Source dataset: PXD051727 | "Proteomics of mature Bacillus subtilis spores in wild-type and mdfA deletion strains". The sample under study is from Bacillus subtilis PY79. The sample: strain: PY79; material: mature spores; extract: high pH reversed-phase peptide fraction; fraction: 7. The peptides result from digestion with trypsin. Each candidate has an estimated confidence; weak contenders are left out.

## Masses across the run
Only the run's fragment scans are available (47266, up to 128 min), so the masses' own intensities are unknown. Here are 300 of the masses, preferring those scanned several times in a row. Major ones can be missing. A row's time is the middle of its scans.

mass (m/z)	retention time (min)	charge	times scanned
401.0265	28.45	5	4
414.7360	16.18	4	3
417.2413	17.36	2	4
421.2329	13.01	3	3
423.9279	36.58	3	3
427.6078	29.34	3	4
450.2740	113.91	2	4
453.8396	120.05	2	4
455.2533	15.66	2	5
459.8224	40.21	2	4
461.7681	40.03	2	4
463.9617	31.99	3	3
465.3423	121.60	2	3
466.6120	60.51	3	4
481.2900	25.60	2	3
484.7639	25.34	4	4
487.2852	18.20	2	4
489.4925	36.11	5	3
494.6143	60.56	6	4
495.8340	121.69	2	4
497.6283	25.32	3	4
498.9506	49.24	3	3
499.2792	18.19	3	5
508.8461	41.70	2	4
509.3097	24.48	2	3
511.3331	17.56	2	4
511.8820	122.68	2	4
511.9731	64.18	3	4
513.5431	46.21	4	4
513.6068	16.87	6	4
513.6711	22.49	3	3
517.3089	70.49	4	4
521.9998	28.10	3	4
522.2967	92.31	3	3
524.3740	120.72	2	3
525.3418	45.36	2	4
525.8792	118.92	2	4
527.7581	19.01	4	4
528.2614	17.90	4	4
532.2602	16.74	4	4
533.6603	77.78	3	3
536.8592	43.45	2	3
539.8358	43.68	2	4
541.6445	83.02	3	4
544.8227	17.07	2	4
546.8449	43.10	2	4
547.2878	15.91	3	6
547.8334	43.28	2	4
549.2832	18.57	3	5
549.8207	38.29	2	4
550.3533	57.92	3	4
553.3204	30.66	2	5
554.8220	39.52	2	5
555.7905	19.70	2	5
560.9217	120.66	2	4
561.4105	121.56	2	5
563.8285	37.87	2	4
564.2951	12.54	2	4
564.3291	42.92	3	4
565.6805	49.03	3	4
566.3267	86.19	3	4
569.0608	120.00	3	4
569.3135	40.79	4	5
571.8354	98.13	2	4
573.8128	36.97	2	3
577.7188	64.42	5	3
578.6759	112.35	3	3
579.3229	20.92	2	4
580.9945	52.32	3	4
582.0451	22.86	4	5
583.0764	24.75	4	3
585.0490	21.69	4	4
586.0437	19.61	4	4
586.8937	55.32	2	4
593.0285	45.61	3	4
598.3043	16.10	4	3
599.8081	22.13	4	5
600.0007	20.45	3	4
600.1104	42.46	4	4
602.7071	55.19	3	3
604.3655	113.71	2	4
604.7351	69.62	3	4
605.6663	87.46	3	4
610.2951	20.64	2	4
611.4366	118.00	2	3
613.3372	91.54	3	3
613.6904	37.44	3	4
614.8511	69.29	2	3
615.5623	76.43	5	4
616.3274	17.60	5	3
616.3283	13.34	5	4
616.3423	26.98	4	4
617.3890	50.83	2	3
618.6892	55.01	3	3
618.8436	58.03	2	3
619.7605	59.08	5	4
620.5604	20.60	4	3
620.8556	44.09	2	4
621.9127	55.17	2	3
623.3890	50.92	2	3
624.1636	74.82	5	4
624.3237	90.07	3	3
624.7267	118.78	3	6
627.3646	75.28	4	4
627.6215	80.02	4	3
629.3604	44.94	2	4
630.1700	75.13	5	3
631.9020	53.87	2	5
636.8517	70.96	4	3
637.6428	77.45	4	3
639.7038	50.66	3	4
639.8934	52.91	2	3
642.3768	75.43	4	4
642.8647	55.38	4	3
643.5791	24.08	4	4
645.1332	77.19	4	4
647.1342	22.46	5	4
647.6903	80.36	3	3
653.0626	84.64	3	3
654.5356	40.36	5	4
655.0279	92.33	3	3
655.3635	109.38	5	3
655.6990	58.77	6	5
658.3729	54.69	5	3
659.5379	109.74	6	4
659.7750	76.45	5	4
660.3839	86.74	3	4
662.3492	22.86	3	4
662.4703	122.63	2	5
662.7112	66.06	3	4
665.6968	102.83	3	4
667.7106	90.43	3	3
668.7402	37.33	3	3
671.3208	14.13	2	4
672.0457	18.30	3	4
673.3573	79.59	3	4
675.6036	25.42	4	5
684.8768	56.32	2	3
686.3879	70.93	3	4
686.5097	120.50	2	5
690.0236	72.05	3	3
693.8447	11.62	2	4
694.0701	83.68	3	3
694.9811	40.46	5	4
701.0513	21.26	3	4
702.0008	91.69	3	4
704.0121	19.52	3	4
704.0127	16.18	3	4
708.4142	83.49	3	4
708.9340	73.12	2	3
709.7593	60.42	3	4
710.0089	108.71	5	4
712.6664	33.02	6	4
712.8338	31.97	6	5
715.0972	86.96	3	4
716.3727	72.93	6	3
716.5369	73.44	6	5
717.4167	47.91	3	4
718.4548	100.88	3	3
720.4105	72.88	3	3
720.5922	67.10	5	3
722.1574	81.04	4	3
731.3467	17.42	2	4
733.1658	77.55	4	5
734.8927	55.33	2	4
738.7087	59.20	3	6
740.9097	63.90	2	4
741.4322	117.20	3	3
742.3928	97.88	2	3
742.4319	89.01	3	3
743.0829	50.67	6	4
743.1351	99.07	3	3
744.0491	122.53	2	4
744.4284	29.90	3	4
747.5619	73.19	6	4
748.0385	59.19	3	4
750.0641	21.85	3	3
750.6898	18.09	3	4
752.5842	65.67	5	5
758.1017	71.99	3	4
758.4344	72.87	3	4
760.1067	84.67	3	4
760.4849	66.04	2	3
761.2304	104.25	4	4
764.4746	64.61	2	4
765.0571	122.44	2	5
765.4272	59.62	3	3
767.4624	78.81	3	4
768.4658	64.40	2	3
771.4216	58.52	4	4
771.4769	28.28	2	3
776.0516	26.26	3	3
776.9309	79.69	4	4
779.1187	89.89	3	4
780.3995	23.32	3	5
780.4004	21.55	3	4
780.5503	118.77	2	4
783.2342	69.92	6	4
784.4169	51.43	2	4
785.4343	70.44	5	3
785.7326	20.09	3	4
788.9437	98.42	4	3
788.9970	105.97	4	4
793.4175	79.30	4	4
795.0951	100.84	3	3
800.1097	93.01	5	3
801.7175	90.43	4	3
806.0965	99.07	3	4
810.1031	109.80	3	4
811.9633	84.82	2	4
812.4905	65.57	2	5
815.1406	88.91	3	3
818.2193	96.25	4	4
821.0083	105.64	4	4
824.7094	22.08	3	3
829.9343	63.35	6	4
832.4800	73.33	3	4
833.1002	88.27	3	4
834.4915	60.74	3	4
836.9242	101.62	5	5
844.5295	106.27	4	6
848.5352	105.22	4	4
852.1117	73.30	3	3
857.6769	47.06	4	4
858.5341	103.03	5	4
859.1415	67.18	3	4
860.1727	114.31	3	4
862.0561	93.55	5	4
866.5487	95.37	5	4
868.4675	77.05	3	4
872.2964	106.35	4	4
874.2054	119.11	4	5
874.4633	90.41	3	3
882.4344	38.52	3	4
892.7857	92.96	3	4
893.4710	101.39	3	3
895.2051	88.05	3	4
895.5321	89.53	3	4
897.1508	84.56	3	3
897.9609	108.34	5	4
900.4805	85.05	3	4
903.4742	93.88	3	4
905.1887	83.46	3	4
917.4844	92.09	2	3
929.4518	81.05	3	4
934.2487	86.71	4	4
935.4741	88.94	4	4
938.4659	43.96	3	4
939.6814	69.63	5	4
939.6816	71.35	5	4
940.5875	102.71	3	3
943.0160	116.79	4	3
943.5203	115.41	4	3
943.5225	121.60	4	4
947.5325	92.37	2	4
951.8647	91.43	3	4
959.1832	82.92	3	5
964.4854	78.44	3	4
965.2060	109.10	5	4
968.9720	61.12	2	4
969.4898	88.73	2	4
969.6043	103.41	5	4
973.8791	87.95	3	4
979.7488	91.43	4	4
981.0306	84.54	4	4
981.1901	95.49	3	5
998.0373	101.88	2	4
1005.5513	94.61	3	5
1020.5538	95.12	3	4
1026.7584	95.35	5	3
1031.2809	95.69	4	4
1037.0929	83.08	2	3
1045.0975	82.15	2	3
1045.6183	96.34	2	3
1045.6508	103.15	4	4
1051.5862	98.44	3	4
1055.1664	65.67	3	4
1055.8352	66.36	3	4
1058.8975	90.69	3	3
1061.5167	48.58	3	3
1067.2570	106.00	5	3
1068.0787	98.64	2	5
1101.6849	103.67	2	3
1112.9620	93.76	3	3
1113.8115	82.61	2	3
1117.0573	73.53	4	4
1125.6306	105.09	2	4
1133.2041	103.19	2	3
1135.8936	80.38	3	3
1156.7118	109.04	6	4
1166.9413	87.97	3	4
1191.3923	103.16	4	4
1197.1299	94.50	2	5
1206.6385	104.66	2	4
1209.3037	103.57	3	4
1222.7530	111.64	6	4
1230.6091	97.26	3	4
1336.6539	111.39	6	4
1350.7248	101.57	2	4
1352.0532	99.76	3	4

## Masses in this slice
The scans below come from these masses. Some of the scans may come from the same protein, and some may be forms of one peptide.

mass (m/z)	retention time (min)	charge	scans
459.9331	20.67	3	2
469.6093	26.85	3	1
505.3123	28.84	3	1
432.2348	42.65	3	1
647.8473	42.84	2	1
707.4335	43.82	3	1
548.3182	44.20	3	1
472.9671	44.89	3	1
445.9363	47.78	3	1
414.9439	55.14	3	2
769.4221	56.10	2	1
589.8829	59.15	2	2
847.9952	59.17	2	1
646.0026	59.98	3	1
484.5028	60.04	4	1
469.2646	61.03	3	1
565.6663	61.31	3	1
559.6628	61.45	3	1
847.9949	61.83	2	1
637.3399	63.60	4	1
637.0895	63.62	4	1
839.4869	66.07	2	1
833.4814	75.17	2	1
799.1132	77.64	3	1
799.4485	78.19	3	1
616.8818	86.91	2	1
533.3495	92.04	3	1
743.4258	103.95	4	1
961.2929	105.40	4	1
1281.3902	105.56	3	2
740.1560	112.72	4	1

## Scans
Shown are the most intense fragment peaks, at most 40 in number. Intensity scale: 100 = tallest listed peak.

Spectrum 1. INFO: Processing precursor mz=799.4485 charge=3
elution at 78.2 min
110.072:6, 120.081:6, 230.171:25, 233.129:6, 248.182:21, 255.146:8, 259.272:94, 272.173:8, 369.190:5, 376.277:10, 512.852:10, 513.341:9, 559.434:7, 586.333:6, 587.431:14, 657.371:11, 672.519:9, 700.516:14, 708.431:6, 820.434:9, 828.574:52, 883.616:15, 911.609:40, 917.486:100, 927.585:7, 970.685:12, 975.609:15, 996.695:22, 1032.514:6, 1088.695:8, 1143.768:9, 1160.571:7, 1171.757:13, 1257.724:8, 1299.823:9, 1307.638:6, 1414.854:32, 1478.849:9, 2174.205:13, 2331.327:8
Candidate: [TMT6plex]-K[TMT6plex]LQM[Oxidation]IFQDPYASLNPR selected as M+1 - 99%
Source protein: Putative oligopeptide transport ATP-binding protein YkfD (ykfD, C0SP98)
Assigned peaks: 120.081 = immonium F | 230.171 = intact tag | 255.146 = y(2)-NH3 | 272.173 = y(2) | 369.190 = y(3)-NH3 | 559.434 = a(1) | 586.333 = y(5) | 587.431 = b(1) | 657.371 = y(6) | 672.519 = a(2) | 700.516 = b(2) | 820.434 = y(7) | 828.574 = b(3) | 911.609 = b(4)-CH4SO | 917.486 = y(8) | 975.609 = b(4) | 1032.514 = y(9) | 1088.695 = b(5) | 1160.571 = y(10) | 1171.757 = b(6)-CH4SO | 1299.823 = b(7)-CH4SO | 1307.638 = y(11) | 1414.854 = b(8)-CH4SO | 1478.849 = b(8)

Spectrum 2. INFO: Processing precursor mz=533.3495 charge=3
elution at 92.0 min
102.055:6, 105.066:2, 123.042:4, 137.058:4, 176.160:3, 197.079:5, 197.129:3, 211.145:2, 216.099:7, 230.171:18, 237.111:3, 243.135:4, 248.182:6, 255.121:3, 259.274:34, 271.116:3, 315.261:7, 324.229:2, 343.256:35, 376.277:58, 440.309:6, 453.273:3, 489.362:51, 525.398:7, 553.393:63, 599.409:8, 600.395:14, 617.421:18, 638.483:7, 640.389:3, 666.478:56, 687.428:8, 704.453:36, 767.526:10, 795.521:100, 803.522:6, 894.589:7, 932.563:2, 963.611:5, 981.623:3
Candidate: [TMT6plex]-LPLLEVSQLK[TMT6plex] - 99%
Source protein: Putative oligopeptide transport ATP-binding protein YkfD (ykfD, C0SP98)
Assigned peaks: 102.055 = immonium E | 211.145 = internal PL | 216.099 = internal SQ | 230.171 = intact tag | 243.135 = internal LE | 315.261 = a(1) | 324.229 = internal PLL | 343.256 = b(1) | 376.277 = y(1) | 440.309 = b(2) | 453.273 = internal PLLE | 489.362 = y(2) | 525.398 = a(3) | 553.393 = b(3) | 599.409 = y(3)-H2O | 600.395 = y(3)-NH3 | 617.421 = y(3) | 638.483 = a(4) | 666.478 = b(4) | 687.428 = y(4)-NH3 | 704.453 = y(4) | 767.526 = a(5) | 795.521 = b(5) | 803.522 = y(5) | 894.589 = b(6) | 932.563 = y(6) | 963.611 = b(7)-H2O | 981.623 = b(7)

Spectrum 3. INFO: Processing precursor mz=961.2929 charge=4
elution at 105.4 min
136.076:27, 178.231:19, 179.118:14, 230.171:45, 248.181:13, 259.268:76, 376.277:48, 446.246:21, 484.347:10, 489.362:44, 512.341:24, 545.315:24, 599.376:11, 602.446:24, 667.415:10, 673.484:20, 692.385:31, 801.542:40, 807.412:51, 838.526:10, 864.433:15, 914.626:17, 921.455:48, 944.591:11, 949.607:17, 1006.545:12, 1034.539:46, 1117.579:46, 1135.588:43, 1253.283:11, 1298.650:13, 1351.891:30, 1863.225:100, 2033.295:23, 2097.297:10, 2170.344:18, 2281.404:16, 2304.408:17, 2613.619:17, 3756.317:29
Candidate: [TMT6plex]-TDVFN[Deamidated]GGITYSGSTISM[Oxidation]PGK[TMT6plex]PGLGIIGAALLK[TMT6plex] selected as M+2 - 90%
Source protein: L-Ala-D/L-Glu epimerase (ykfB, O34508)
Assigned peaks: 136.076 = immonium Y | 230.171 = intact tag | 376.277 = y(1) | 446.246 = b(2) | 489.362 = y(2) | 512.341 = internal PGK[TMT6plex] | 545.315 = b(3) | 602.446 = y(3) | 673.484 = y(4) | 692.385 = b(4) | 801.542 = y(6) | 807.412 = b(5) | 864.433 = b(6) | 914.626 = y(7) | 921.455 = b(7) | 1006.545 = a(8) | 1034.539 = b(8) | 1117.579 = b(9)-H2O | 1135.588 = b(9) | 1298.650 = b(10) | 1351.891 = y(12) | 1863.225 = y(15) | 2033.295 = y(17)-CH4SO | 2097.297 = y(17)

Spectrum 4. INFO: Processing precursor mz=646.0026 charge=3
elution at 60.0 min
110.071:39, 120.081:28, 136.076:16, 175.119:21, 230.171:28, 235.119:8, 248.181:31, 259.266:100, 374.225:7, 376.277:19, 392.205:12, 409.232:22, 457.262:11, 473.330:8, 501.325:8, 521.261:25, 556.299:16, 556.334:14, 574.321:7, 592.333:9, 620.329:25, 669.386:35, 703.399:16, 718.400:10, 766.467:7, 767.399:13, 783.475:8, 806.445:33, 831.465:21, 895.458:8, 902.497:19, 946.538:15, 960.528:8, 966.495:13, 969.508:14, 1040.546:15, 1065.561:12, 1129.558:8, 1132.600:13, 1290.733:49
Candidate: [TMT6plex]-SGM[Oxidation]VFQAYHLFPHR selected as M+1 - 99%
Source protein: L-cystine import ATP-binding protein TcyC (tcyC, P39456)
Assigned peaks: 110.071 = immonium H | 120.081 = immonium F | 136.076 = immonium Y | 175.119 = y(1) | 230.171 = intact tag | 235.119 = internal PH | 374.225 = b(2) | 392.205 = y(3)-NH3 | 409.232 = y(3) | 457.262 = b(3)-CH4SO | 521.261 = b(3) | 556.299 = y(4) | 556.334 = b(4)-CH4SO | 592.333 = a(4) | 620.329 = b(4) | 669.386 = y(5) | 703.399 = b(5)-CH4SO | 767.399 = b(5) | 806.445 = y(6) | 895.458 = b(6) | 902.497 = b(7)-CH4SO | 966.495 = b(7) | 969.508 = y(7) | 1040.546 = y(8) | 1065.561 = b(8)-CH4SO | 1129.558 = b(8)

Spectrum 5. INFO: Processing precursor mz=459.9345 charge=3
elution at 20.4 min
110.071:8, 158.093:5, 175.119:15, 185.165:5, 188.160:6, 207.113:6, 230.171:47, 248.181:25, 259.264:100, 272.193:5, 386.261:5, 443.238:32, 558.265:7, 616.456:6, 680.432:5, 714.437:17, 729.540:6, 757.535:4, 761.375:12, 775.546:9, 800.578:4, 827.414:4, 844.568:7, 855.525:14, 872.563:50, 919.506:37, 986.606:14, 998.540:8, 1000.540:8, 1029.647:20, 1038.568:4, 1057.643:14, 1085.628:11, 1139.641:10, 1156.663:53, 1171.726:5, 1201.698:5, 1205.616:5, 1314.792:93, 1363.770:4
Candidate: no confident match

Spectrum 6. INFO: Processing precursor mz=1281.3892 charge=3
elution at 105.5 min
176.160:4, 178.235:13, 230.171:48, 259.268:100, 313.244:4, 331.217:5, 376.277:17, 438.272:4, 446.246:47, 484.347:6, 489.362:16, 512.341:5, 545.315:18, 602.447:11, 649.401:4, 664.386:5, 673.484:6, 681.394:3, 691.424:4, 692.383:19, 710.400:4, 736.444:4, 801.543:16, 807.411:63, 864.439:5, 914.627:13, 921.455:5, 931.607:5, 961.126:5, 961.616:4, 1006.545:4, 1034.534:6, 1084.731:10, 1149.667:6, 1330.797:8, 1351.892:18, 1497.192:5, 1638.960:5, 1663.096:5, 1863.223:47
Candidate: [TMT6plex]-TDVFN[Deamidated]GGITYSGSTISM[Oxidation]PGK[TMT6plex]PGLGIIGAALLK[TMT6plex] selected as M+2 - 90%
Source protein: L-Ala-D/L-Glu epimerase (ykfB, O34508)
Assigned peaks: 230.171 = intact tag | 331.217 = b(1) | 376.277 = y(1) | 438.272 = internal PGLGI | 446.246 = b(2) | 489.362 = y(2) | 512.341 = internal PGK[TMT6plex] | 545.315 = b(3) | 602.447 = y(3) | 664.386 = a(4) | 673.484 = y(4) | 692.383 = b(4) | 801.543 = y(6) | 807.411 = b(5) | 864.439 = b(6) | 914.627 = y(7) | 921.455 = b(7) | 1006.545 = a(8) | 1034.534 = b(8) | 1084.731 = y(9) | 1351.892 = y(12) | 1863.223 = y(15)

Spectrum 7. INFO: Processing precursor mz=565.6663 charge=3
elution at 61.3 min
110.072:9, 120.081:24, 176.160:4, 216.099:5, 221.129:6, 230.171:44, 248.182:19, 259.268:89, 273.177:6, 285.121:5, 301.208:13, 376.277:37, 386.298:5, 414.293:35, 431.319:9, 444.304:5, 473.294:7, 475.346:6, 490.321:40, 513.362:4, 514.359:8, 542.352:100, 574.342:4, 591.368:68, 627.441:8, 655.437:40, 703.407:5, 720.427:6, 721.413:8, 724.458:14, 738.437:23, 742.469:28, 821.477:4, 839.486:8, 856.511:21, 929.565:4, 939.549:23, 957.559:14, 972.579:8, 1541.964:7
Candidate: [TMT6plex]-AIQISNTFTNK[TMT6plex] - 99%
Source protein: 2,3-bisphosphoglycerate-independent phosphoglycerate mutase (gpmI, P39773)
Assigned peaks: 120.081 = immonium F | 216.099 = internal NT | 230.171 = intact tag | 301.208 = b(1) | 376.277 = y(1) | 386.298 = a(2) | 414.293 = b(2) | 473.294 = y(2)-NH3 | 490.321 = y(2) | 514.359 = a(3) | 542.352 = b(3) | 574.342 = y(3)-NH3 | 591.368 = y(3) | 627.441 = a(4) | 655.437 = b(4) | 720.427 = y(4)-H2O | 721.413 = y(4)-NH3 | 724.458 = b(5)-H2O | 738.437 = y(4) | 742.469 = b(5) | 821.477 = y(5)-H2O | 839.486 = y(5) | 856.511 = b(6) | 929.565 = a(7) | 939.549 = b(7)-H2O | 957.559 = b(7)

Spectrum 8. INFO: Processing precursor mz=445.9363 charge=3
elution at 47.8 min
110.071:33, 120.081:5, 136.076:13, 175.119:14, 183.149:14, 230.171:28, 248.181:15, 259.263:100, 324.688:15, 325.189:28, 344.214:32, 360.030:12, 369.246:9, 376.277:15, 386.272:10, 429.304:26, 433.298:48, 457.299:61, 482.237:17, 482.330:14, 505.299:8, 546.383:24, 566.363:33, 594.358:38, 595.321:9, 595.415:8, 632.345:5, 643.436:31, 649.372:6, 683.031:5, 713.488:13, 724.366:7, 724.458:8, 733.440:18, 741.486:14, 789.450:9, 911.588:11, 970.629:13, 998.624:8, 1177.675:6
Candidate: [TMT6plex]-RLIEIGSYR - 99%
Source protein: Small ribosomal subunit protein uS13 (rpsM, P20282)
Assigned peaks: 136.076 = immonium Y | 175.119 = y(1) | 230.171 = intact tag | 386.272 = b(1) | 482.237 = y(4) | 482.330 = b(2)-NH3 | 595.321 = y(5) | 595.415 = b(3)-NH3 | 713.488 = a(4) | 724.366 = y(6) | 724.458 = b(4)-NH3 | 741.486 = b(4) | 911.588 = b(6) | 970.629 = a(7) | 998.624 = b(7)

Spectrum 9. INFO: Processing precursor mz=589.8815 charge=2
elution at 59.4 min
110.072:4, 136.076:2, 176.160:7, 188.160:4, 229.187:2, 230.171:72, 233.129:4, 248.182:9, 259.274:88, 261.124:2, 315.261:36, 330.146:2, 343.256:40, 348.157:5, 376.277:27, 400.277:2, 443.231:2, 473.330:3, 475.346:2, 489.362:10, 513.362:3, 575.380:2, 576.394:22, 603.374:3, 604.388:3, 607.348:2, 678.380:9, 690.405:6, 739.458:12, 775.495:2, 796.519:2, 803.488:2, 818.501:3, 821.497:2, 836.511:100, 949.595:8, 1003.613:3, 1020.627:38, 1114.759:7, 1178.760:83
Candidate: not identified

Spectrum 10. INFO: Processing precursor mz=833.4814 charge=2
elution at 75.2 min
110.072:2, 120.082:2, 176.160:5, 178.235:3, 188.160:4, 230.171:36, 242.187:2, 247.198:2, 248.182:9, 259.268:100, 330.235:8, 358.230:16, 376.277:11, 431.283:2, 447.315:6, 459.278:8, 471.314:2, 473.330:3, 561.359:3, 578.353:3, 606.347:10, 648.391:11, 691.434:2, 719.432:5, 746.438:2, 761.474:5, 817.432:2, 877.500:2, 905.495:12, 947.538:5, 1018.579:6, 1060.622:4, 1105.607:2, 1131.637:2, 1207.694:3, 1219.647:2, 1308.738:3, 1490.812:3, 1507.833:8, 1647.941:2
Candidate: [TMT6plex]-QTFLDAISNAK[TMT6plex] - 99%
Source protein: 2,3-bisphosphoglycerate-independent phosphoglycerate mutase (gpmI, P39773)
Assigned peaks: 120.082 = immonium F | 230.171 = intact tag | 330.235 = a(1) | 358.230 = b(1) | 376.277 = y(1) | 431.283 = a(2) | 447.315 = y(2) | 459.278 = b(2) | 561.359 = y(3) | 578.353 = a(3) | 606.347 = b(3) | 648.391 = y(4) | 691.434 = a(4) | 719.432 = b(4) | 761.474 = y(5) | 817.432 = b(5)-NH3 | 877.500 = a(6) | 905.495 = b(6) | 947.538 = y(7) | 1018.579 = b(7) | 1060.622 = y(8) | 1105.607 = b(8) | 1207.694 = y(9) | 1219.647 = b(9) | 1308.738 = y(10)

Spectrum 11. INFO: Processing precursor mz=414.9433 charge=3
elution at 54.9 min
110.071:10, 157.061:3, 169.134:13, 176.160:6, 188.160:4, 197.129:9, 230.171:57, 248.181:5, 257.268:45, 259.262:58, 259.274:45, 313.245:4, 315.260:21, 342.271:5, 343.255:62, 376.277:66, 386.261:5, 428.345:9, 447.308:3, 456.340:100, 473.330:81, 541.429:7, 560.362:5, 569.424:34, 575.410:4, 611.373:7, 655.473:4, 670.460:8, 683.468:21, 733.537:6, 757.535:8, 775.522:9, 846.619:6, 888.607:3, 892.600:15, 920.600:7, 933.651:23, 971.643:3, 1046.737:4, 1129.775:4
Candidate: [TMT6plex]-ILINSPK[TMT6plex] - 99%
Source protein: 2,3-bisphosphoglycerate-independent phosphoglycerate mutase (gpmI, P39773)
Assigned peaks: 230.171 = intact tag | 315.260 = a(1) | 343.255 = b(1) | 376.277 = y(1) | 428.345 = a(2) | 456.340 = b(2) | 473.330 = y(2) | 541.429 = a(3) | 560.362 = y(3) | 569.424 = b(3) | 655.473 = a(4) | 683.468 = b(4)

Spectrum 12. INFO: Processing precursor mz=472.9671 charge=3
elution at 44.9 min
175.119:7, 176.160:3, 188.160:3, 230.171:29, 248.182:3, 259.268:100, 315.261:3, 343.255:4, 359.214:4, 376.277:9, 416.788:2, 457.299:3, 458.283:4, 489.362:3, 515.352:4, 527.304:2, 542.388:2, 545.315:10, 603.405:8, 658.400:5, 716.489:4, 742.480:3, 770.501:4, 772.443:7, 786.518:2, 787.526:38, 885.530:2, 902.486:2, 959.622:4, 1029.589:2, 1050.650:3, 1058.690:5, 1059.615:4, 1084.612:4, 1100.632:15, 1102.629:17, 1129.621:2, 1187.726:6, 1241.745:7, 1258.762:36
Candidate: [TMT6plex]-EVSLNIK[TMT6plex]R - 99%
Source protein: Small ribosomal subunit protein uS13 (rpsM, P20282)
Assigned peaks: 175.119 = y(1) | 230.171 = intact tag | 359.214 = b(1) | 458.283 = b(2) | 515.352 = y(2)-NH3 | 527.304 = b(3)-H2O | 545.315 = b(3) | 658.400 = b(4) | 742.480 = y(4)-NH3 | 772.443 = b(5) | 885.530 = b(6) | 959.622 = y(6) | 1058.690 = y(7)

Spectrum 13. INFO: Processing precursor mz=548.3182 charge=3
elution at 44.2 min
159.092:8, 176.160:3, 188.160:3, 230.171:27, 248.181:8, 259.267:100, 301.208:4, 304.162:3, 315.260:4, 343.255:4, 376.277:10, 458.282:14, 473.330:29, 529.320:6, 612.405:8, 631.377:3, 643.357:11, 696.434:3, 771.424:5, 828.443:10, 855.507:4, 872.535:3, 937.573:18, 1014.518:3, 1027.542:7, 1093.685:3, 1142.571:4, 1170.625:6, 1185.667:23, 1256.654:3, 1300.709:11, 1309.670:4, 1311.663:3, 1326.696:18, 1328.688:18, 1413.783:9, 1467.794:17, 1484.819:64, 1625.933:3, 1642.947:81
Candidate: [TMT6plex]-LDANQGWRPK[TMT6plex] - 99%
Source protein: L-Ala-D/L-Glu epimerase (ykfB, O34508)
Assigned peaks: 159.092 = immonium W | 230.171 = intact tag | 315.260 = a(1) | 343.255 = b(1) | 376.277 = y(1) | 458.282 = b(2) | 473.330 = y(2) | 529.320 = b(3) | 612.405 = y(3)-NH3 | 643.357 = b(4) | 771.424 = b(5) | 828.443 = b(6) | 855.507 = y(5)-NH3 | 872.535 = y(5) | 1014.518 = b(7) | 1170.625 = b(8) | 1185.667 = y(8) | 1300.709 = y(9) | 1642.947 = precursor

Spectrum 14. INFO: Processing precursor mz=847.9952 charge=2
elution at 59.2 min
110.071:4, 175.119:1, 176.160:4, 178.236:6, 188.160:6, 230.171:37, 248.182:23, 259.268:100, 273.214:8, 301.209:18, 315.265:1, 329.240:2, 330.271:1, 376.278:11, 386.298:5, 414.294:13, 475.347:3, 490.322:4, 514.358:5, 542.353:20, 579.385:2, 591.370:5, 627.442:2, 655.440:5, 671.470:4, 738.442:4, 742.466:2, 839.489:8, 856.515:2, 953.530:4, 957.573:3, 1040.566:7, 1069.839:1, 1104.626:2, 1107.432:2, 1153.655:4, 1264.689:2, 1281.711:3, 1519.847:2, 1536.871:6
Same neutral mass as scan 7, at another charge, but 2 min earlier. Recurring here: scan 7's b(5), b(6), b(7), y(1), y(2), y(3), y(4) and y(5).
Candidate: [TMT6plex]-AIQISNTFTNK[TMT6plex] - 99%
Source protein: 2,3-bisphosphoglycerate-independent phosphoglycerate mutase (gpmI, P39773)
Assigned peaks: 230.171 = intact tag | 273.214 = a(1) | 301.209 = b(1) | 376.278 = y(1) | 386.298 = a(2) | 414.294 = b(2) | 490.322 = y(2) | 514.358 = a(3) | 542.353 = b(3) | 591.370 = y(3) | 627.442 = a(4) | 655.440 = b(4) | 738.442 = y(4) | 742.466 = b(5) | 839.489 = y(5) | 856.515 = b(6) | 953.530 = y(6) | 957.573 = b(7) | 1040.566 = y(7) | 1104.626 = b(8) | 1153.655 = y(8) | 1264.689 = y(9)-NH3 | 1281.711 = y(9)

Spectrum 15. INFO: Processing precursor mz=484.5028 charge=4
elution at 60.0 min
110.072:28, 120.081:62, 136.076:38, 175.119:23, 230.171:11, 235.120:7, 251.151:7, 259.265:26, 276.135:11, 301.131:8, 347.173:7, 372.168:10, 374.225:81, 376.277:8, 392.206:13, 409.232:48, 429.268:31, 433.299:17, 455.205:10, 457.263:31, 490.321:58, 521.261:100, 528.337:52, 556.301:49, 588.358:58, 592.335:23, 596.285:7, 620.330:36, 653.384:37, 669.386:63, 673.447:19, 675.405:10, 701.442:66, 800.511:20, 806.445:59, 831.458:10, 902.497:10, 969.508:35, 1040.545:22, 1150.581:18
Candidate: [TMT6plex]-SGM[Oxidation]VFQAYHLFPHR - 99%
Source protein: L-cystine import ATP-binding protein TcyC (tcyC, P39456)
Assigned peaks: 110.072 = immonium H | 120.081 = immonium F | 136.076 = immonium Y | 175.119 = y(1) | 230.171 = intact tag | 235.120 = internal PH | 251.151 = internal HL | 276.135 = internal FQ | 301.131 = internal YH | 347.173 = internal FQA | 372.168 = internal AYH | 374.225 = b(2) | 392.206 = y(3)-NH3 | 409.232 = y(3) | 457.263 = b(3)-CH4SO | 521.261 = b(3) | 556.301 = y(4) | 592.335 = a(4) | 620.330 = b(4) | 669.386 = y(5) | 806.445 = y(6) | 831.458 = b(6)-CH4SO | 902.497 = b(7)-CH4SO | 969.508 = y(7) | 1040.545 = y(8)
Probable co-eluting peptide: [TMT6plex]-TSLGLVYGGK[TMT6plex]/3 at m/z 484.97, with 376.277 = y(1) | 433.299 = y(2) | 490.321 = y(3) | 588.358 = b(4) | 653.384 = y(4) | 701.442 = b(5) | 800.511 = b(6)

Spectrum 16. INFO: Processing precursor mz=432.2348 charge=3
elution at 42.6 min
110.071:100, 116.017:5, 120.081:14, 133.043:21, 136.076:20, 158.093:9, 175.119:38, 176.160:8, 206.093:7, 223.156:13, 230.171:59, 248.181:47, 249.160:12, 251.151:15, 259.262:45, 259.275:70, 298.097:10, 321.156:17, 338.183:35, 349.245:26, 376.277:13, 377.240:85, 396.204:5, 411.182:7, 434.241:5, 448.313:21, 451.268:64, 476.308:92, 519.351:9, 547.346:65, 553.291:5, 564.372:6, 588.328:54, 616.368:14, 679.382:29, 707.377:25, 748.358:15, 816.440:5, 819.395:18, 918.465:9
Candidate: [TMT6plex]-FVAC[Carbamidomethyl]HLYR - 99%
Source protein: Putative oligopeptide transport ATP-binding protein YkfD (ykfD, C0SP98)
Assigned peaks: 110.071 = immonium H | 120.081 = immonium F | 133.043 = immonium C(cam) | 136.076 = immonium Y | 158.093 = y(1)-NH3 | 175.119 = y(1) | 223.156 = internal HL-CO | 230.171 = intact tag | 251.151 = internal HL | 298.097 = internal C[Carbamidomethyl]H | 321.156 = y(2)-NH3 | 338.183 = y(2) | 349.245 = a(1) | 377.240 = b(1) | 411.182 = internal C[Carbamidomethyl]HL | 434.241 = y(3)-NH3 | 448.313 = a(2) | 451.268 = y(3) | 476.308 = b(2) | 519.351 = a(3) | 547.346 = b(3) | 588.328 = y(4) | 679.382 = a(4) | 707.377 = b(4) | 748.358 = y(5) | 819.395 = y(6) | 918.465 = y(7)

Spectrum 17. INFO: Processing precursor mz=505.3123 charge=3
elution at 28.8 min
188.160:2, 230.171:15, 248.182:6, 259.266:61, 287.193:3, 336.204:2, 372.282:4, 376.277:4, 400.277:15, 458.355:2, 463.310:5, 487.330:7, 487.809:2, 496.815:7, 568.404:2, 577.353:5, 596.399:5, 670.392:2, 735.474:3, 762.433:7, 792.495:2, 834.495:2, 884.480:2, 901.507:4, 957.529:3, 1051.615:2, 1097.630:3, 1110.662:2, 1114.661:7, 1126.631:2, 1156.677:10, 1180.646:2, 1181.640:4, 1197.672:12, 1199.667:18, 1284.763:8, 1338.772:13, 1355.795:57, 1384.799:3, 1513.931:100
Candidate: [TMT6plex]-GLPVRGQNSK[TMT6plex] - 99%
Source protein: Small ribosomal subunit protein uS13 (rpsM, P20282)
Assigned peaks: 230.171 = intact tag | 287.193 = b(1) | 372.282 = a(2) | 376.277 = y(1) | 400.277 = b(2) | 463.310 = y(2) | 568.404 = a(4) | 577.353 = y(3) | 596.399 = b(4) | 735.474 = b(5)-NH3 | 762.433 = y(5) | 792.495 = b(6)-NH3 | 901.507 = y(6)-NH3 | 1051.615 = b(8) | 1097.630 = y(8)-NH3 | 1114.661 = y(8) | 1513.931 = precursor

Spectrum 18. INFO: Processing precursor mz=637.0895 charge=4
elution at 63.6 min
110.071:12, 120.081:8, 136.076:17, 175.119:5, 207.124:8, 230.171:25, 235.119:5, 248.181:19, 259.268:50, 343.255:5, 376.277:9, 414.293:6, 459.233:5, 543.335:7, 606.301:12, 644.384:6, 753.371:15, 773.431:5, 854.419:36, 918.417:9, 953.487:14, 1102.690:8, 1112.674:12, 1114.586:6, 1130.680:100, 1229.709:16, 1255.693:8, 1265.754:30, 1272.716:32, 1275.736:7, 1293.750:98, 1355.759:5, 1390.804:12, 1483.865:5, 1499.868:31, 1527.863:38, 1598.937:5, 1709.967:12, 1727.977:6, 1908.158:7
Candidate: [TMT6plex]-IAETEK[TMT6plex]YPHVTFFM[Oxidation]SGGR selected as M+1 - 99%
Source protein: 2,3-bisphosphoglycerate-independent phosphoglycerate mutase (gpmI, P39773)
Assigned peaks: 110.071 = immonium H | 120.081 = immonium F | 136.076 = immonium Y | 175.119 = y(1) | 207.124 = internal PH-CO | 230.171 = intact tag | 235.119 = internal PH | 343.255 = b(1) | 414.293 = b(2) | 459.233 = y(5)-CH4SO | 543.335 = b(3) | 606.301 = y(6)-CH4SO | 644.384 = b(4) | 753.371 = y(7)-CH4SO | 773.431 = b(5) | 854.419 = y(8)-CH4SO | 918.417 = y(8) | 953.487 = y(9)-CH4SO | 1102.690 = a(6) | 1112.674 = b(6)-H2O | 1130.680 = b(6) | 1265.754 = a(7) | 1275.736 = b(7)-H2O | 1293.750 = b(7) | 1390.804 = b(8) | 1499.868 = a(9) | 1527.863 = b(9) | 1709.967 = b(11)-H2O | 1727.977 = b(11)

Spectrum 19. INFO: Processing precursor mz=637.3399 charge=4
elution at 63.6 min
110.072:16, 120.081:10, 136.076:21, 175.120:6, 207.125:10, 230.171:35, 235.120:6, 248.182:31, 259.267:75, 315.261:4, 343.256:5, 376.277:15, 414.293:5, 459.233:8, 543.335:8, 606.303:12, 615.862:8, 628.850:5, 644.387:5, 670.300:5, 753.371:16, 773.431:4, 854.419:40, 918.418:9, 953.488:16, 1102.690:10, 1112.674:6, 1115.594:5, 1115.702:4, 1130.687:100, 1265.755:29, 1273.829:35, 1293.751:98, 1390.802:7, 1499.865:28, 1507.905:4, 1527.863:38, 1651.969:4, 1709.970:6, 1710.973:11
Candidate: [TMT6plex]-IAETEK[TMT6plex]YPHVTFFM[Oxidation]SGGR selected as M+2 - 99%
Source protein: 2,3-bisphosphoglycerate-independent phosphoglycerate mutase (gpmI, P39773)
Assigned peaks: 110.072 = immonium H | 120.081 = immonium F | 136.076 = immonium Y | 175.120 = y(1) | 207.125 = internal PH-CO | 230.171 = intact tag | 235.120 = internal PH | 315.261 = a(1) | 343.256 = b(1) | 414.293 = b(2) | 459.233 = y(5)-CH4SO | 543.335 = b(3) | 606.303 = y(6)-CH4SO | 644.387 = b(4) | 670.300 = y(6) | 753.371 = y(7)-CH4SO | 773.431 = b(5) | 854.419 = y(8)-CH4SO | 918.418 = y(8) | 953.488 = y(9)-CH4SO | 1102.690 = a(6) | 1112.674 = b(6)-H2O | 1130.687 = b(6) | 1265.755 = a(7) | 1293.751 = b(7) | 1390.802 = b(8) | 1499.865 = a(9) | 1527.863 = b(9) | 1709.970 = b(11)-H2O | 1710.973 = b(11)-H2O M+1

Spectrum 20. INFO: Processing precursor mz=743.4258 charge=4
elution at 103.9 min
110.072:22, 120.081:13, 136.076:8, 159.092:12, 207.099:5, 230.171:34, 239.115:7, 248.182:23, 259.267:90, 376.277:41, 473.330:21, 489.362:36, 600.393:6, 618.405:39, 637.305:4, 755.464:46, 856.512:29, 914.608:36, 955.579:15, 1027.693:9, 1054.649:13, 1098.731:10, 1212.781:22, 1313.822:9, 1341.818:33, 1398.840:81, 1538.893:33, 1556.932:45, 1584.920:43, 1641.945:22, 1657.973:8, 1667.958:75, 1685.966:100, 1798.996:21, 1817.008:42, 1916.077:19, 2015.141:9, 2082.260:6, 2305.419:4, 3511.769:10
Candidate: [TMT6plex]-VIK[TMT6plex]DLANEGWTMVVVTHEIK[TMT6plex] selected as M+1 - 90%
Source protein: L-cystine import ATP-binding protein TcyC (tcyC, P39456)
Assigned peaks: 110.072 = immonium H | 159.092 = immonium W | 230.171 = intact tag | 239.115 = internal TH | 376.277 = y(1) | 489.362 = y(2) | 600.393 = y(3)-H2O | 618.405 = y(3) | 755.464 = y(4) | 856.512 = y(5) | 914.608 = b(4) | 955.579 = y(6) | 1027.693 = b(5) | 1054.649 = y(7) | 1098.731 = b(6) | 1212.781 = b(7) | 1313.822 = a(8) | 1341.818 = b(8) | 1398.840 = b(9) | 1556.932 = a(10) | 1584.920 = b(10) | 1657.973 = a(11) | 1667.958 = b(11)-H2O | 1685.966 = b(11) | 1798.996 = b(12)-H2O | 1817.008 = b(12) | 1916.077 = b(13) | 2015.141 = b(14)

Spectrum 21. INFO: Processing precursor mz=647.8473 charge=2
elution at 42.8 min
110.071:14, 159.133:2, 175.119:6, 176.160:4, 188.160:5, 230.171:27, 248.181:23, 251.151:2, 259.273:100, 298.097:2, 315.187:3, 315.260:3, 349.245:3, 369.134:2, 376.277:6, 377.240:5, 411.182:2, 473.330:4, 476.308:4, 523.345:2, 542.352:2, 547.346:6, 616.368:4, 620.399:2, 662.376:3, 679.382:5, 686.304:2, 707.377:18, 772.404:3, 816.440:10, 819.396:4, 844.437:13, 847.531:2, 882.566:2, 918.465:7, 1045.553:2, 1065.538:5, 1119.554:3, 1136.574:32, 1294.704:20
Same neutral mass as scan 16, in a different charge state and at about the same time. Recurring here: scan 16's b(1), b(2), b(3), b(4), y(1), y(6) and y(7).
Candidate: [TMT6plex]-FVAC[Carbamidomethyl]HLYR - 99%
Source protein: Putative oligopeptide transport ATP-binding protein YkfD (ykfD, C0SP98)
Assigned peaks: 110.071 = immonium H | 175.119 = y(1) | 230.171 = intact tag | 349.245 = a(1) | 369.134 = internal AC[Carbamidomethyl]H | 377.240 = b(1) | 411.182 = internal C[Carbamidomethyl]HL | 476.308 = b(2) | 547.346 = b(3) | 679.382 = a(4) | 707.377 = b(4) | 816.440 = a(5) | 819.396 = y(6) | 844.437 = b(5) | 918.465 = y(7) | 1294.704 = precursor

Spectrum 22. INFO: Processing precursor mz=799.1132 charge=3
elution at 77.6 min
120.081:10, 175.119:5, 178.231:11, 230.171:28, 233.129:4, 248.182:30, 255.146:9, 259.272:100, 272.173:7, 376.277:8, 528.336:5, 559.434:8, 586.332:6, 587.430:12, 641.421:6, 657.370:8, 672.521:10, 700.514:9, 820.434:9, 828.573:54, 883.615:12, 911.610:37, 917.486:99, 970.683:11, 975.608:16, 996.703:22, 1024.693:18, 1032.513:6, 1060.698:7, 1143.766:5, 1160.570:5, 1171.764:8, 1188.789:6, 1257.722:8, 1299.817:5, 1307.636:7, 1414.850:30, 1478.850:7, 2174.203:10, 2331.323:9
Candidate: [TMT6plex]-K[TMT6plex]LQM[Oxidation]IFQDPYASLNPR - 99%
Source protein: Putative oligopeptide transport ATP-binding protein YkfD (ykfD, C0SP98)
Assigned peaks: 120.081 = immonium F | 175.119 = y(1) | 230.171 = intact tag | 255.146 = y(2)-NH3 | 272.173 = y(2) | 559.434 = a(1) | 586.332 = y(5) | 587.430 = b(1) | 657.370 = y(6) | 672.521 = a(2) | 700.514 = b(2) | 820.434 = y(7) | 828.573 = b(3) | 911.610 = b(4)-CH4SO | 917.486 = y(8) | 975.608 = b(4) | 1024.693 = b(5)-CH4SO | 1032.513 = y(9) | 1160.570 = y(10) | 1171.764 = b(6)-CH4SO | 1299.817 = b(7)-CH4SO | 1307.636 = y(11) | 1414.850 = b(8)-CH4SO | 1478.850 = b(8)

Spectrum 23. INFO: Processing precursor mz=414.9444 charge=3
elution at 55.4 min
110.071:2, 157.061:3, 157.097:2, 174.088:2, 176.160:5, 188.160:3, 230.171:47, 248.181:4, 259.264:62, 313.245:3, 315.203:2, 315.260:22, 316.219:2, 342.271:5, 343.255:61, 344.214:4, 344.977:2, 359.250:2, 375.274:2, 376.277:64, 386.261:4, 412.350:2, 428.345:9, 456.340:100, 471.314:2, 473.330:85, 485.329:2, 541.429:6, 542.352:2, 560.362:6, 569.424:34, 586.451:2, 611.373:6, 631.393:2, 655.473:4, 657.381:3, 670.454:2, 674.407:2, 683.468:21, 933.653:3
Same precursor as scan 11. Shared peaks include that scan's b(1), b(2), b(3), b(4), y(1), y(2) and y(3).
Candidate: [TMT6plex]-ILINSPK[TMT6plex] - 99%
Source protein: 2,3-bisphosphoglycerate-independent phosphoglycerate mutase (gpmI, P39773)
Assigned peaks: 230.171 = intact tag | 315.260 = a(1) | 343.255 = b(1) | 359.250 = y(1)-NH3 | 376.277 = y(1) | 428.345 = a(2) | 456.340 = b(2) | 473.330 = y(2) | 541.429 = a(3) | 542.352 = y(3)-H2O | 560.362 = y(3) | 569.424 = b(3) | 655.473 = a(4) | 657.381 = y(4)-NH3 | 674.407 = y(4) | 683.468 = b(4)

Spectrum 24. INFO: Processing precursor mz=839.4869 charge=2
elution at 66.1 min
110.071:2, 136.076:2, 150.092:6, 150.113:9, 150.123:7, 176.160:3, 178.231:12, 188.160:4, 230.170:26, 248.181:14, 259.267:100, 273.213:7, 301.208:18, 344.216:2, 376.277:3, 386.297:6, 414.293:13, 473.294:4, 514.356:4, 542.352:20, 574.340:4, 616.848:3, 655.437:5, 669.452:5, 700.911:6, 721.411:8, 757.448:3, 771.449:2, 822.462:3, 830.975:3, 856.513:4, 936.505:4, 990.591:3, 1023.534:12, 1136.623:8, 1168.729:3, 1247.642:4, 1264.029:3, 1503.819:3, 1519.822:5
Compared with scan 14, the neutral mass is about 17.02 Da lighter. Shared peaks include scan 14's b(1), b(2), b(3), b(4), b(6) and y(1). Shifted by that mass: scan 14's y(2) to 473.294, y(3) to 574.340, y(4) to 721.411, y(5) to 822.462, y(6) to 936.505.
Candidate: [TMT6plex]-AIQISNTFTN[Ammonia-loss]K[TMT6plex] - 75%
Source protein: 2,3-bisphosphoglycerate-independent phosphoglycerate mutase (gpmI, P39773), if the peptide is right
Assigned peaks: 230.170 = intact tag | 273.213 = a(1) | 301.208 = b(1) | 376.277 = y(1) | 386.297 = a(2) | 414.293 = b(2) | 473.294 = y(2) | 514.356 = a(3) | 542.352 = b(3) | 574.340 = y(3) | 655.437 = b(4) | 721.411 = y(4) | 822.462 = y(5) | 830.975 = precursor-NH3++ | 856.513 = b(6) | 936.505 = y(6) | 1023.534 = y(7) | 1136.623 = y(8) | 1247.642 = y(9)-NH3

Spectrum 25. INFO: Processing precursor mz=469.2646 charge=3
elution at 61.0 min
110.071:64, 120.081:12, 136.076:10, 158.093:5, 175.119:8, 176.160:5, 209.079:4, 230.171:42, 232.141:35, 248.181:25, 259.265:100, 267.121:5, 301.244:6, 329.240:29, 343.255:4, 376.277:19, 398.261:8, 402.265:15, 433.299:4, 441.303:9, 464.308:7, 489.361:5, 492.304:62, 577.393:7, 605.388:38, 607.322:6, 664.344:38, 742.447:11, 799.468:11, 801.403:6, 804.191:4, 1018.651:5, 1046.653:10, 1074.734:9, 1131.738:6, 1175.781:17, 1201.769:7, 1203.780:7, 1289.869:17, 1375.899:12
Candidate: [TMT6plex]-VYIHGFLDGR - 99%
Source protein: 2,3-bisphosphoglycerate-independent phosphoglycerate mutase (gpmI, P39773)
Assigned peaks: 110.071 = immonium H | 120.081 = immonium F | 136.076 = immonium Y | 158.093 = y(1)-NH3 | 175.119 = y(1) | 230.171 = intact tag | 232.141 = y(2) | 301.244 = a(1) | 329.240 = b(1) | 464.308 = a(2) | 492.304 = b(2) | 577.393 = a(3) | 605.388 = b(3) | 607.322 = y(5) | 664.344 = y(6) | 742.447 = b(4) | 799.468 = b(5) | 801.403 = y(7)

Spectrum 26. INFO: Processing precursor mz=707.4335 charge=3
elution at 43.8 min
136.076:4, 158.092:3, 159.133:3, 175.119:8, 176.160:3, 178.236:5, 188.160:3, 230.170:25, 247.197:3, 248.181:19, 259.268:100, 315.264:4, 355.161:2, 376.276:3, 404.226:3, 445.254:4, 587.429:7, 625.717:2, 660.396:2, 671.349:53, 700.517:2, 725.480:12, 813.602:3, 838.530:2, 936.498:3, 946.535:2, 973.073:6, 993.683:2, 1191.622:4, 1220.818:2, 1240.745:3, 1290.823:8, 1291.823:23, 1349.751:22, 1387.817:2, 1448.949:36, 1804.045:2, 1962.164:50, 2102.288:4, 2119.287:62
Candidate: [TMT6plex]-K[TMT6plex]LIYK[TMT6plex]DPEQAAR selected as M+1 - 99%
Source protein: Sensor histidine kinase DesK (desK, O34757)
Assigned peaks: 136.076 = immonium Y | 158.092 = y(1)-NH3 | 175.119 = y(1) | 230.170 = intact tag | 355.161 = internal PEQ | 445.254 = y(4) | 587.429 = b(1) | 671.349 = y(6) | 700.517 = b(2) | 813.602 = b(3) | 1448.949 = b(6) | 2119.287 = precursor

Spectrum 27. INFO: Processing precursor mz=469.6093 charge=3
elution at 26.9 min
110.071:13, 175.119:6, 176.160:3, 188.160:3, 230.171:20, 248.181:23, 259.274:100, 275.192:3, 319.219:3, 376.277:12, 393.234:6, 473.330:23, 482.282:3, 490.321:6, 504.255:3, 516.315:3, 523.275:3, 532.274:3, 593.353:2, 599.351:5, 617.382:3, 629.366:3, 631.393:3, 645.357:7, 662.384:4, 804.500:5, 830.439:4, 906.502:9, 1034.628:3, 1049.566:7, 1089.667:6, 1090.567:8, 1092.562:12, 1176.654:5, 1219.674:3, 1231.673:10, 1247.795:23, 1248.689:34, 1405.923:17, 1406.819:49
Candidate: [TMT6plex]-FREQGSPK[TMT6plex] - 90%
Source protein: Ribosome hibernation promotion factor (hpf, A0AC62A0J9)
Assigned peaks: 230.171 = intact tag | 376.277 = y(1) | 473.330 = y(2) | 516.315 = b(2)-NH3 | 617.382 = y(4) | 645.357 = b(3)-NH3 | 662.384 = b(3) | 830.439 = b(5)-NH3 | 1406.819 = precursor

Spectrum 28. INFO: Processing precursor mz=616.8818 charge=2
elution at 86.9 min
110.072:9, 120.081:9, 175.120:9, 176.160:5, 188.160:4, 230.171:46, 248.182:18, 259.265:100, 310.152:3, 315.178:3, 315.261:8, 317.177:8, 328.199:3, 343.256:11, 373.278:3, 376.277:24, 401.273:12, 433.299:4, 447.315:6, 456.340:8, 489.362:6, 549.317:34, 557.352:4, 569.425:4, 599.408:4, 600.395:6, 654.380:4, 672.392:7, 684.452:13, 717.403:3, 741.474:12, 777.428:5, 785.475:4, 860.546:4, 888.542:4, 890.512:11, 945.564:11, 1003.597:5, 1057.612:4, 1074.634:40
Candidate: [TMT6plex]-IILDGFGLR - 99%
Source protein: 2,3-bisphosphoglycerate-independent phosphoglycerate mutase (gpmI, P39773)
Assigned peaks: 120.081 = immonium F | 175.120 = y(1) | 230.171 = intact tag | 315.261 = a(1) | 328.199 = y(3)-NH3 | 343.256 = b(1) | 456.340 = b(2) | 549.317 = y(5) | 569.425 = b(3) | 684.452 = b(4) | 741.474 = b(5) | 777.428 = y(7) | 860.546 = a(6) | 888.542 = b(6) | 890.512 = y(8) | 945.564 = b(7)

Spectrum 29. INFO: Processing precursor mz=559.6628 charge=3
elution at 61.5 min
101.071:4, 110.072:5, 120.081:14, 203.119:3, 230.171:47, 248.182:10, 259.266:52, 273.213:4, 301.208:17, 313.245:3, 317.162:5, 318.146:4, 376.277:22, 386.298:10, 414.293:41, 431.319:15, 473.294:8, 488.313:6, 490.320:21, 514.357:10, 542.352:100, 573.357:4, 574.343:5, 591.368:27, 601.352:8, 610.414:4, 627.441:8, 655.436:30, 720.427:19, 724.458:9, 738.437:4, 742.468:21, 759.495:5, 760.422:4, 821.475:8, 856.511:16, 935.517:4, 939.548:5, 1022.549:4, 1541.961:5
Candidate: not identified

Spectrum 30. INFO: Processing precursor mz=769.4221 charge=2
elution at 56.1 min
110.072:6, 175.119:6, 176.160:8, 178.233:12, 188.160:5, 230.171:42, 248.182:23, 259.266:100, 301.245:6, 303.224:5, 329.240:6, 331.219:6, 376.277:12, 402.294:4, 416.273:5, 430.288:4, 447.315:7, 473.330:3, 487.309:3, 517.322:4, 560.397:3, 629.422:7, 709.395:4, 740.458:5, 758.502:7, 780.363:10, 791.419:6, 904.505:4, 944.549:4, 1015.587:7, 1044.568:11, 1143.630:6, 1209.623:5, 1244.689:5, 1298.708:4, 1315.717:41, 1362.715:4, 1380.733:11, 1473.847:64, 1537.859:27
Candidate: [TMT6plex]-TVGM[Oxidation]IGFGAVGQR - 85%
Source protein: Putative 2-hydroxyacid dehydrogenase YoaD (yoaD, O34815)
Assigned peaks: 175.119 = y(1) | 230.171 = intact tag | 303.224 = a(1) | 331.219 = b(1) | 402.294 = a(2) | 430.288 = b(2) | 487.309 = b(3) | 740.458 = b(6)-CH4SO | 791.419 = y(8) | 904.505 = y(9) | 944.549 = b(8)-CH4SO | 1015.587 = b(9)-CH4SO | 1044.568 = y(11)-CH4SO | 1143.630 = y(12)-CH4SO

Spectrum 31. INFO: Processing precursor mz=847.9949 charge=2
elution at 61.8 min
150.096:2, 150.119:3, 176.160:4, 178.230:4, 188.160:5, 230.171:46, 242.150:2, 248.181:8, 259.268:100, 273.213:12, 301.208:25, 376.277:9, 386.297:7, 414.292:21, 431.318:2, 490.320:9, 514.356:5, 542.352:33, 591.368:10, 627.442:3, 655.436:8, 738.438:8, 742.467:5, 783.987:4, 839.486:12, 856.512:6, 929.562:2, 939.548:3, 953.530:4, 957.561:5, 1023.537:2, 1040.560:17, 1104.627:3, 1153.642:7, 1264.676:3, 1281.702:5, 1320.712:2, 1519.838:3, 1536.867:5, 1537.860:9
Same precursor as scan 14, but 3 min later. Recurring here: scan 14's y(2), y(3), y(4), y(5), y(6), y(7), y(8) and y(9).
Candidate: [TMT6plex]-AIQISNTFTNK[TMT6plex] - 99%
Source protein: 2,3-bisphosphoglycerate-independent phosphoglycerate mutase (gpmI, P39773)
Assigned peaks: 230.171 = intact tag | 242.150 = internal IQ | 273.213 = a(1) | 301.208 = b(1) | 376.277 = y(1) | 386.297 = a(2) | 414.292 = b(2) | 490.320 = y(2) | 514.356 = a(3) | 542.352 = b(3) | 591.368 = y(3) | 627.442 = a(4) | 655.436 = b(4) | 738.438 = y(4) | 742.467 = b(5) | 839.486 = y(5) | 856.512 = b(6) | 929.562 = a(7) | 939.548 = b(7)-H2O | 953.530 = y(6) | 957.561 = b(7) | 1023.537 = y(7)-NH3 | 1040.560 = y(7) | 1104.627 = b(8) | 1153.642 = y(8) | 1264.676 = y(9)-NH3 | 1281.702 = y(9)

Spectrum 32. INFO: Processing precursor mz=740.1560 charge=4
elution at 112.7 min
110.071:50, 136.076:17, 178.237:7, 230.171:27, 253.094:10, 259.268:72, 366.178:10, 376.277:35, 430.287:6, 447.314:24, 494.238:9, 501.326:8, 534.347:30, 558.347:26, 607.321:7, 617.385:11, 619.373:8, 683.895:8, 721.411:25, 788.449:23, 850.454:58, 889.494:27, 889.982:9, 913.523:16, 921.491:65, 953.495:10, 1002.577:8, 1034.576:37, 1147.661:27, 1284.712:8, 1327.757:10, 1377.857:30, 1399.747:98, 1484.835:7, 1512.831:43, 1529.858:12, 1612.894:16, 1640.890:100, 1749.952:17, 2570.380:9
Candidate: [TMT6plex]-SLAGYEAILHDIQHLLTGNM[Oxidation]SAK[TMT6plex] selected as M+1 - 99%
Source protein: L-Ala-D/L-Glu epimerase (ykfB, O34508)
Assigned peaks: 110.071 = immonium H | 136.076 = immonium Y | 230.171 = intact tag | 253.094 = internal HD | 366.178 = internal LHD | 376.277 = y(1) | 430.287 = b(2) | 447.314 = y(2) | 494.238 = internal HDIQ | 501.326 = b(3) | 534.347 = y(3) | 558.347 = b(4) | 617.385 = y(4)-CH4SO | 721.411 = b(5) | 788.449 = y(6)-CH4SO | 850.454 = b(6) | 889.494 = y(7)-CH4SO | 921.491 = b(7) | 953.495 = y(7) | 1002.577 = y(8)-CH4SO | 1034.576 = b(8) | 1147.661 = b(9) | 1284.712 = b(10) | 1399.747 = b(11) | 1484.835 = a(12) | 1512.831 = b(12) | 1612.894 = a(13) | 1640.890 = b(13)

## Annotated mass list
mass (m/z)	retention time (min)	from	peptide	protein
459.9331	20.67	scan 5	unlabelled	-
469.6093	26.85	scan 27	[TMT6plex]-FREQGSPK[TMT6plex]	hpf
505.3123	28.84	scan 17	[TMT6plex]-GLPVRGQNSK[TMT6plex]	rpsM
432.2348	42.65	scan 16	[TMT6plex]-FVAC[Carbamidomethyl]HLYR	ykfD
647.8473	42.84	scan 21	[TMT6plex]-FVAC[Carbamidomethyl]HLYR	ykfD
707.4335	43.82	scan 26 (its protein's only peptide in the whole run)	[TMT6plex]-K[TMT6plex]LIYK[TMT6plex]DPEQAAR selected as M+1	desK (rests on one peptide)
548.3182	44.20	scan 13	[TMT6plex]-LDANQGWRPK[TMT6plex]	ykfB
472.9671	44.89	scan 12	[TMT6plex]-EVSLNIK[TMT6plex]R	rpsM
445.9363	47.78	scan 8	[TMT6plex]-RLIEIGSYR	rpsM
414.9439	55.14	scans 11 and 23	[TMT6plex]-ILINSPK[TMT6plex]	gpmI
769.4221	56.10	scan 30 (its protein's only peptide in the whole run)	[TMT6plex]-TVGM[Oxidation]IGFGAVGQR	yoaD (rests on one peptide)
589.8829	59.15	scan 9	unlabelled	-
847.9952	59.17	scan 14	[TMT6plex]-AIQISNTFTNK[TMT6plex]	gpmI
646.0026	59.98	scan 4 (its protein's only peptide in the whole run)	[TMT6plex]-SGM[Oxidation]VFQAYHLFPHR selected as M+1	tcyC (rests on one peptide)
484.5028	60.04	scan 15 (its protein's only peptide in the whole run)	[TMT6plex]-SGM[Oxidation]VFQAYHLFPHR	tcyC (rests on one peptide)
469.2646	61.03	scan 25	[TMT6plex]-VYIHGFLDGR	gpmI
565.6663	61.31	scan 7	[TMT6plex]-AIQISNTFTNK[TMT6plex]	gpmI
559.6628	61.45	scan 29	unlabelled	-
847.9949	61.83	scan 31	[TMT6plex]-AIQISNTFTNK[TMT6plex]	gpmI
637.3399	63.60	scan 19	[TMT6plex]-IAETEK[TMT6plex]YPHVTFFM[Oxidation]SGGR selected as M+2	gpmI
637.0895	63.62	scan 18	[TMT6plex]-IAETEK[TMT6plex]YPHVTFFM[Oxidation]SGGR selected as M+1	gpmI
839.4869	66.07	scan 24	[TMT6plex]-AIQISNTFTN[Ammonia-loss]K[TMT6plex] (uncertain)	gpmI, if the peptide is right
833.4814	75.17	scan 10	[TMT6plex]-QTFLDAISNAK[TMT6plex]	gpmI
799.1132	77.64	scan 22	[TMT6plex]-K[TMT6plex]LQM[Oxidation]IFQDPYASLNPR	ykfD
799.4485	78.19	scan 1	[TMT6plex]-K[TMT6plex]LQM[Oxidation]IFQDPYASLNPR selected as M+1	ykfD
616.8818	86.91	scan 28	[TMT6plex]-IILDGFGLR	gpmI
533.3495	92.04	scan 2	[TMT6plex]-LPLLEVSQLK[TMT6plex]	ykfD
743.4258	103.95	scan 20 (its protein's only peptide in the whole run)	[TMT6plex]-VIK[TMT6plex]DLANEGWTMVVVTHEIK[TMT6plex] selected as M+1	tcyC (rests on one peptide)
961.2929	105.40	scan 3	[TMT6plex]-TDVFN[Deamidated]GGITYSGSTISM[Oxidation]PGK[TMT6plex]PGLGIIGAALLK[TMT6plex] selected as M+2	ykfB
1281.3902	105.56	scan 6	[TMT6plex]-TDVFN[Deamidated]GGITYSGSTISM[Oxidation]PGK[TMT6plex]PGLGIIGAALLK[TMT6plex] selected as M+2	ykfB
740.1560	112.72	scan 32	[TMT6plex]-SLAGYEAILHDIQHLLTGNM[Oxidation]SAK[TMT6plex] selected as M+1	ykfB

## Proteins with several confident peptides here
- Scans 1, 2, 16, 21 and 22: 3 peptides of Putative oligopeptide transport ATP-binding protein YkfD (ykfD, C0SP98). These scans cover residues 4-13, 89-104 and 313-320 of its 329 residues.
- Scans 3, 6, 13 and 32: 3 peptides of L-Ala-D/L-Glu epimerase (ykfB, O34508). These scans cover residues 78-100, 190-199 and 330-361 of its 366 residues.
- Scans 4, 15 and 20: 2 peptides of L-cystine import ATP-binding protein TcyC (tcyC, P39456). These scans cover residues 83-96 and 182-201 of its 247 residues.
- Scans 7, 10, 11, 14, 18, 19, 23, 25, 28 and 31: 6 peptides of 2,3-bisphosphoglycerate-independent phosphoglycerate mutase (gpmI, P39773). These scans cover residues 9-17, 95-105, 144-153, 265-275, 331-348 and 358-364 of its 511 residues. Scan 24 may belong here too.
- Scans 8, 12 and 17: 3 peptides of Small ribosomal subunit protein uS13 (rpsM, P20282). These scans cover residues 72-87 and 94-103 of its 121 residues.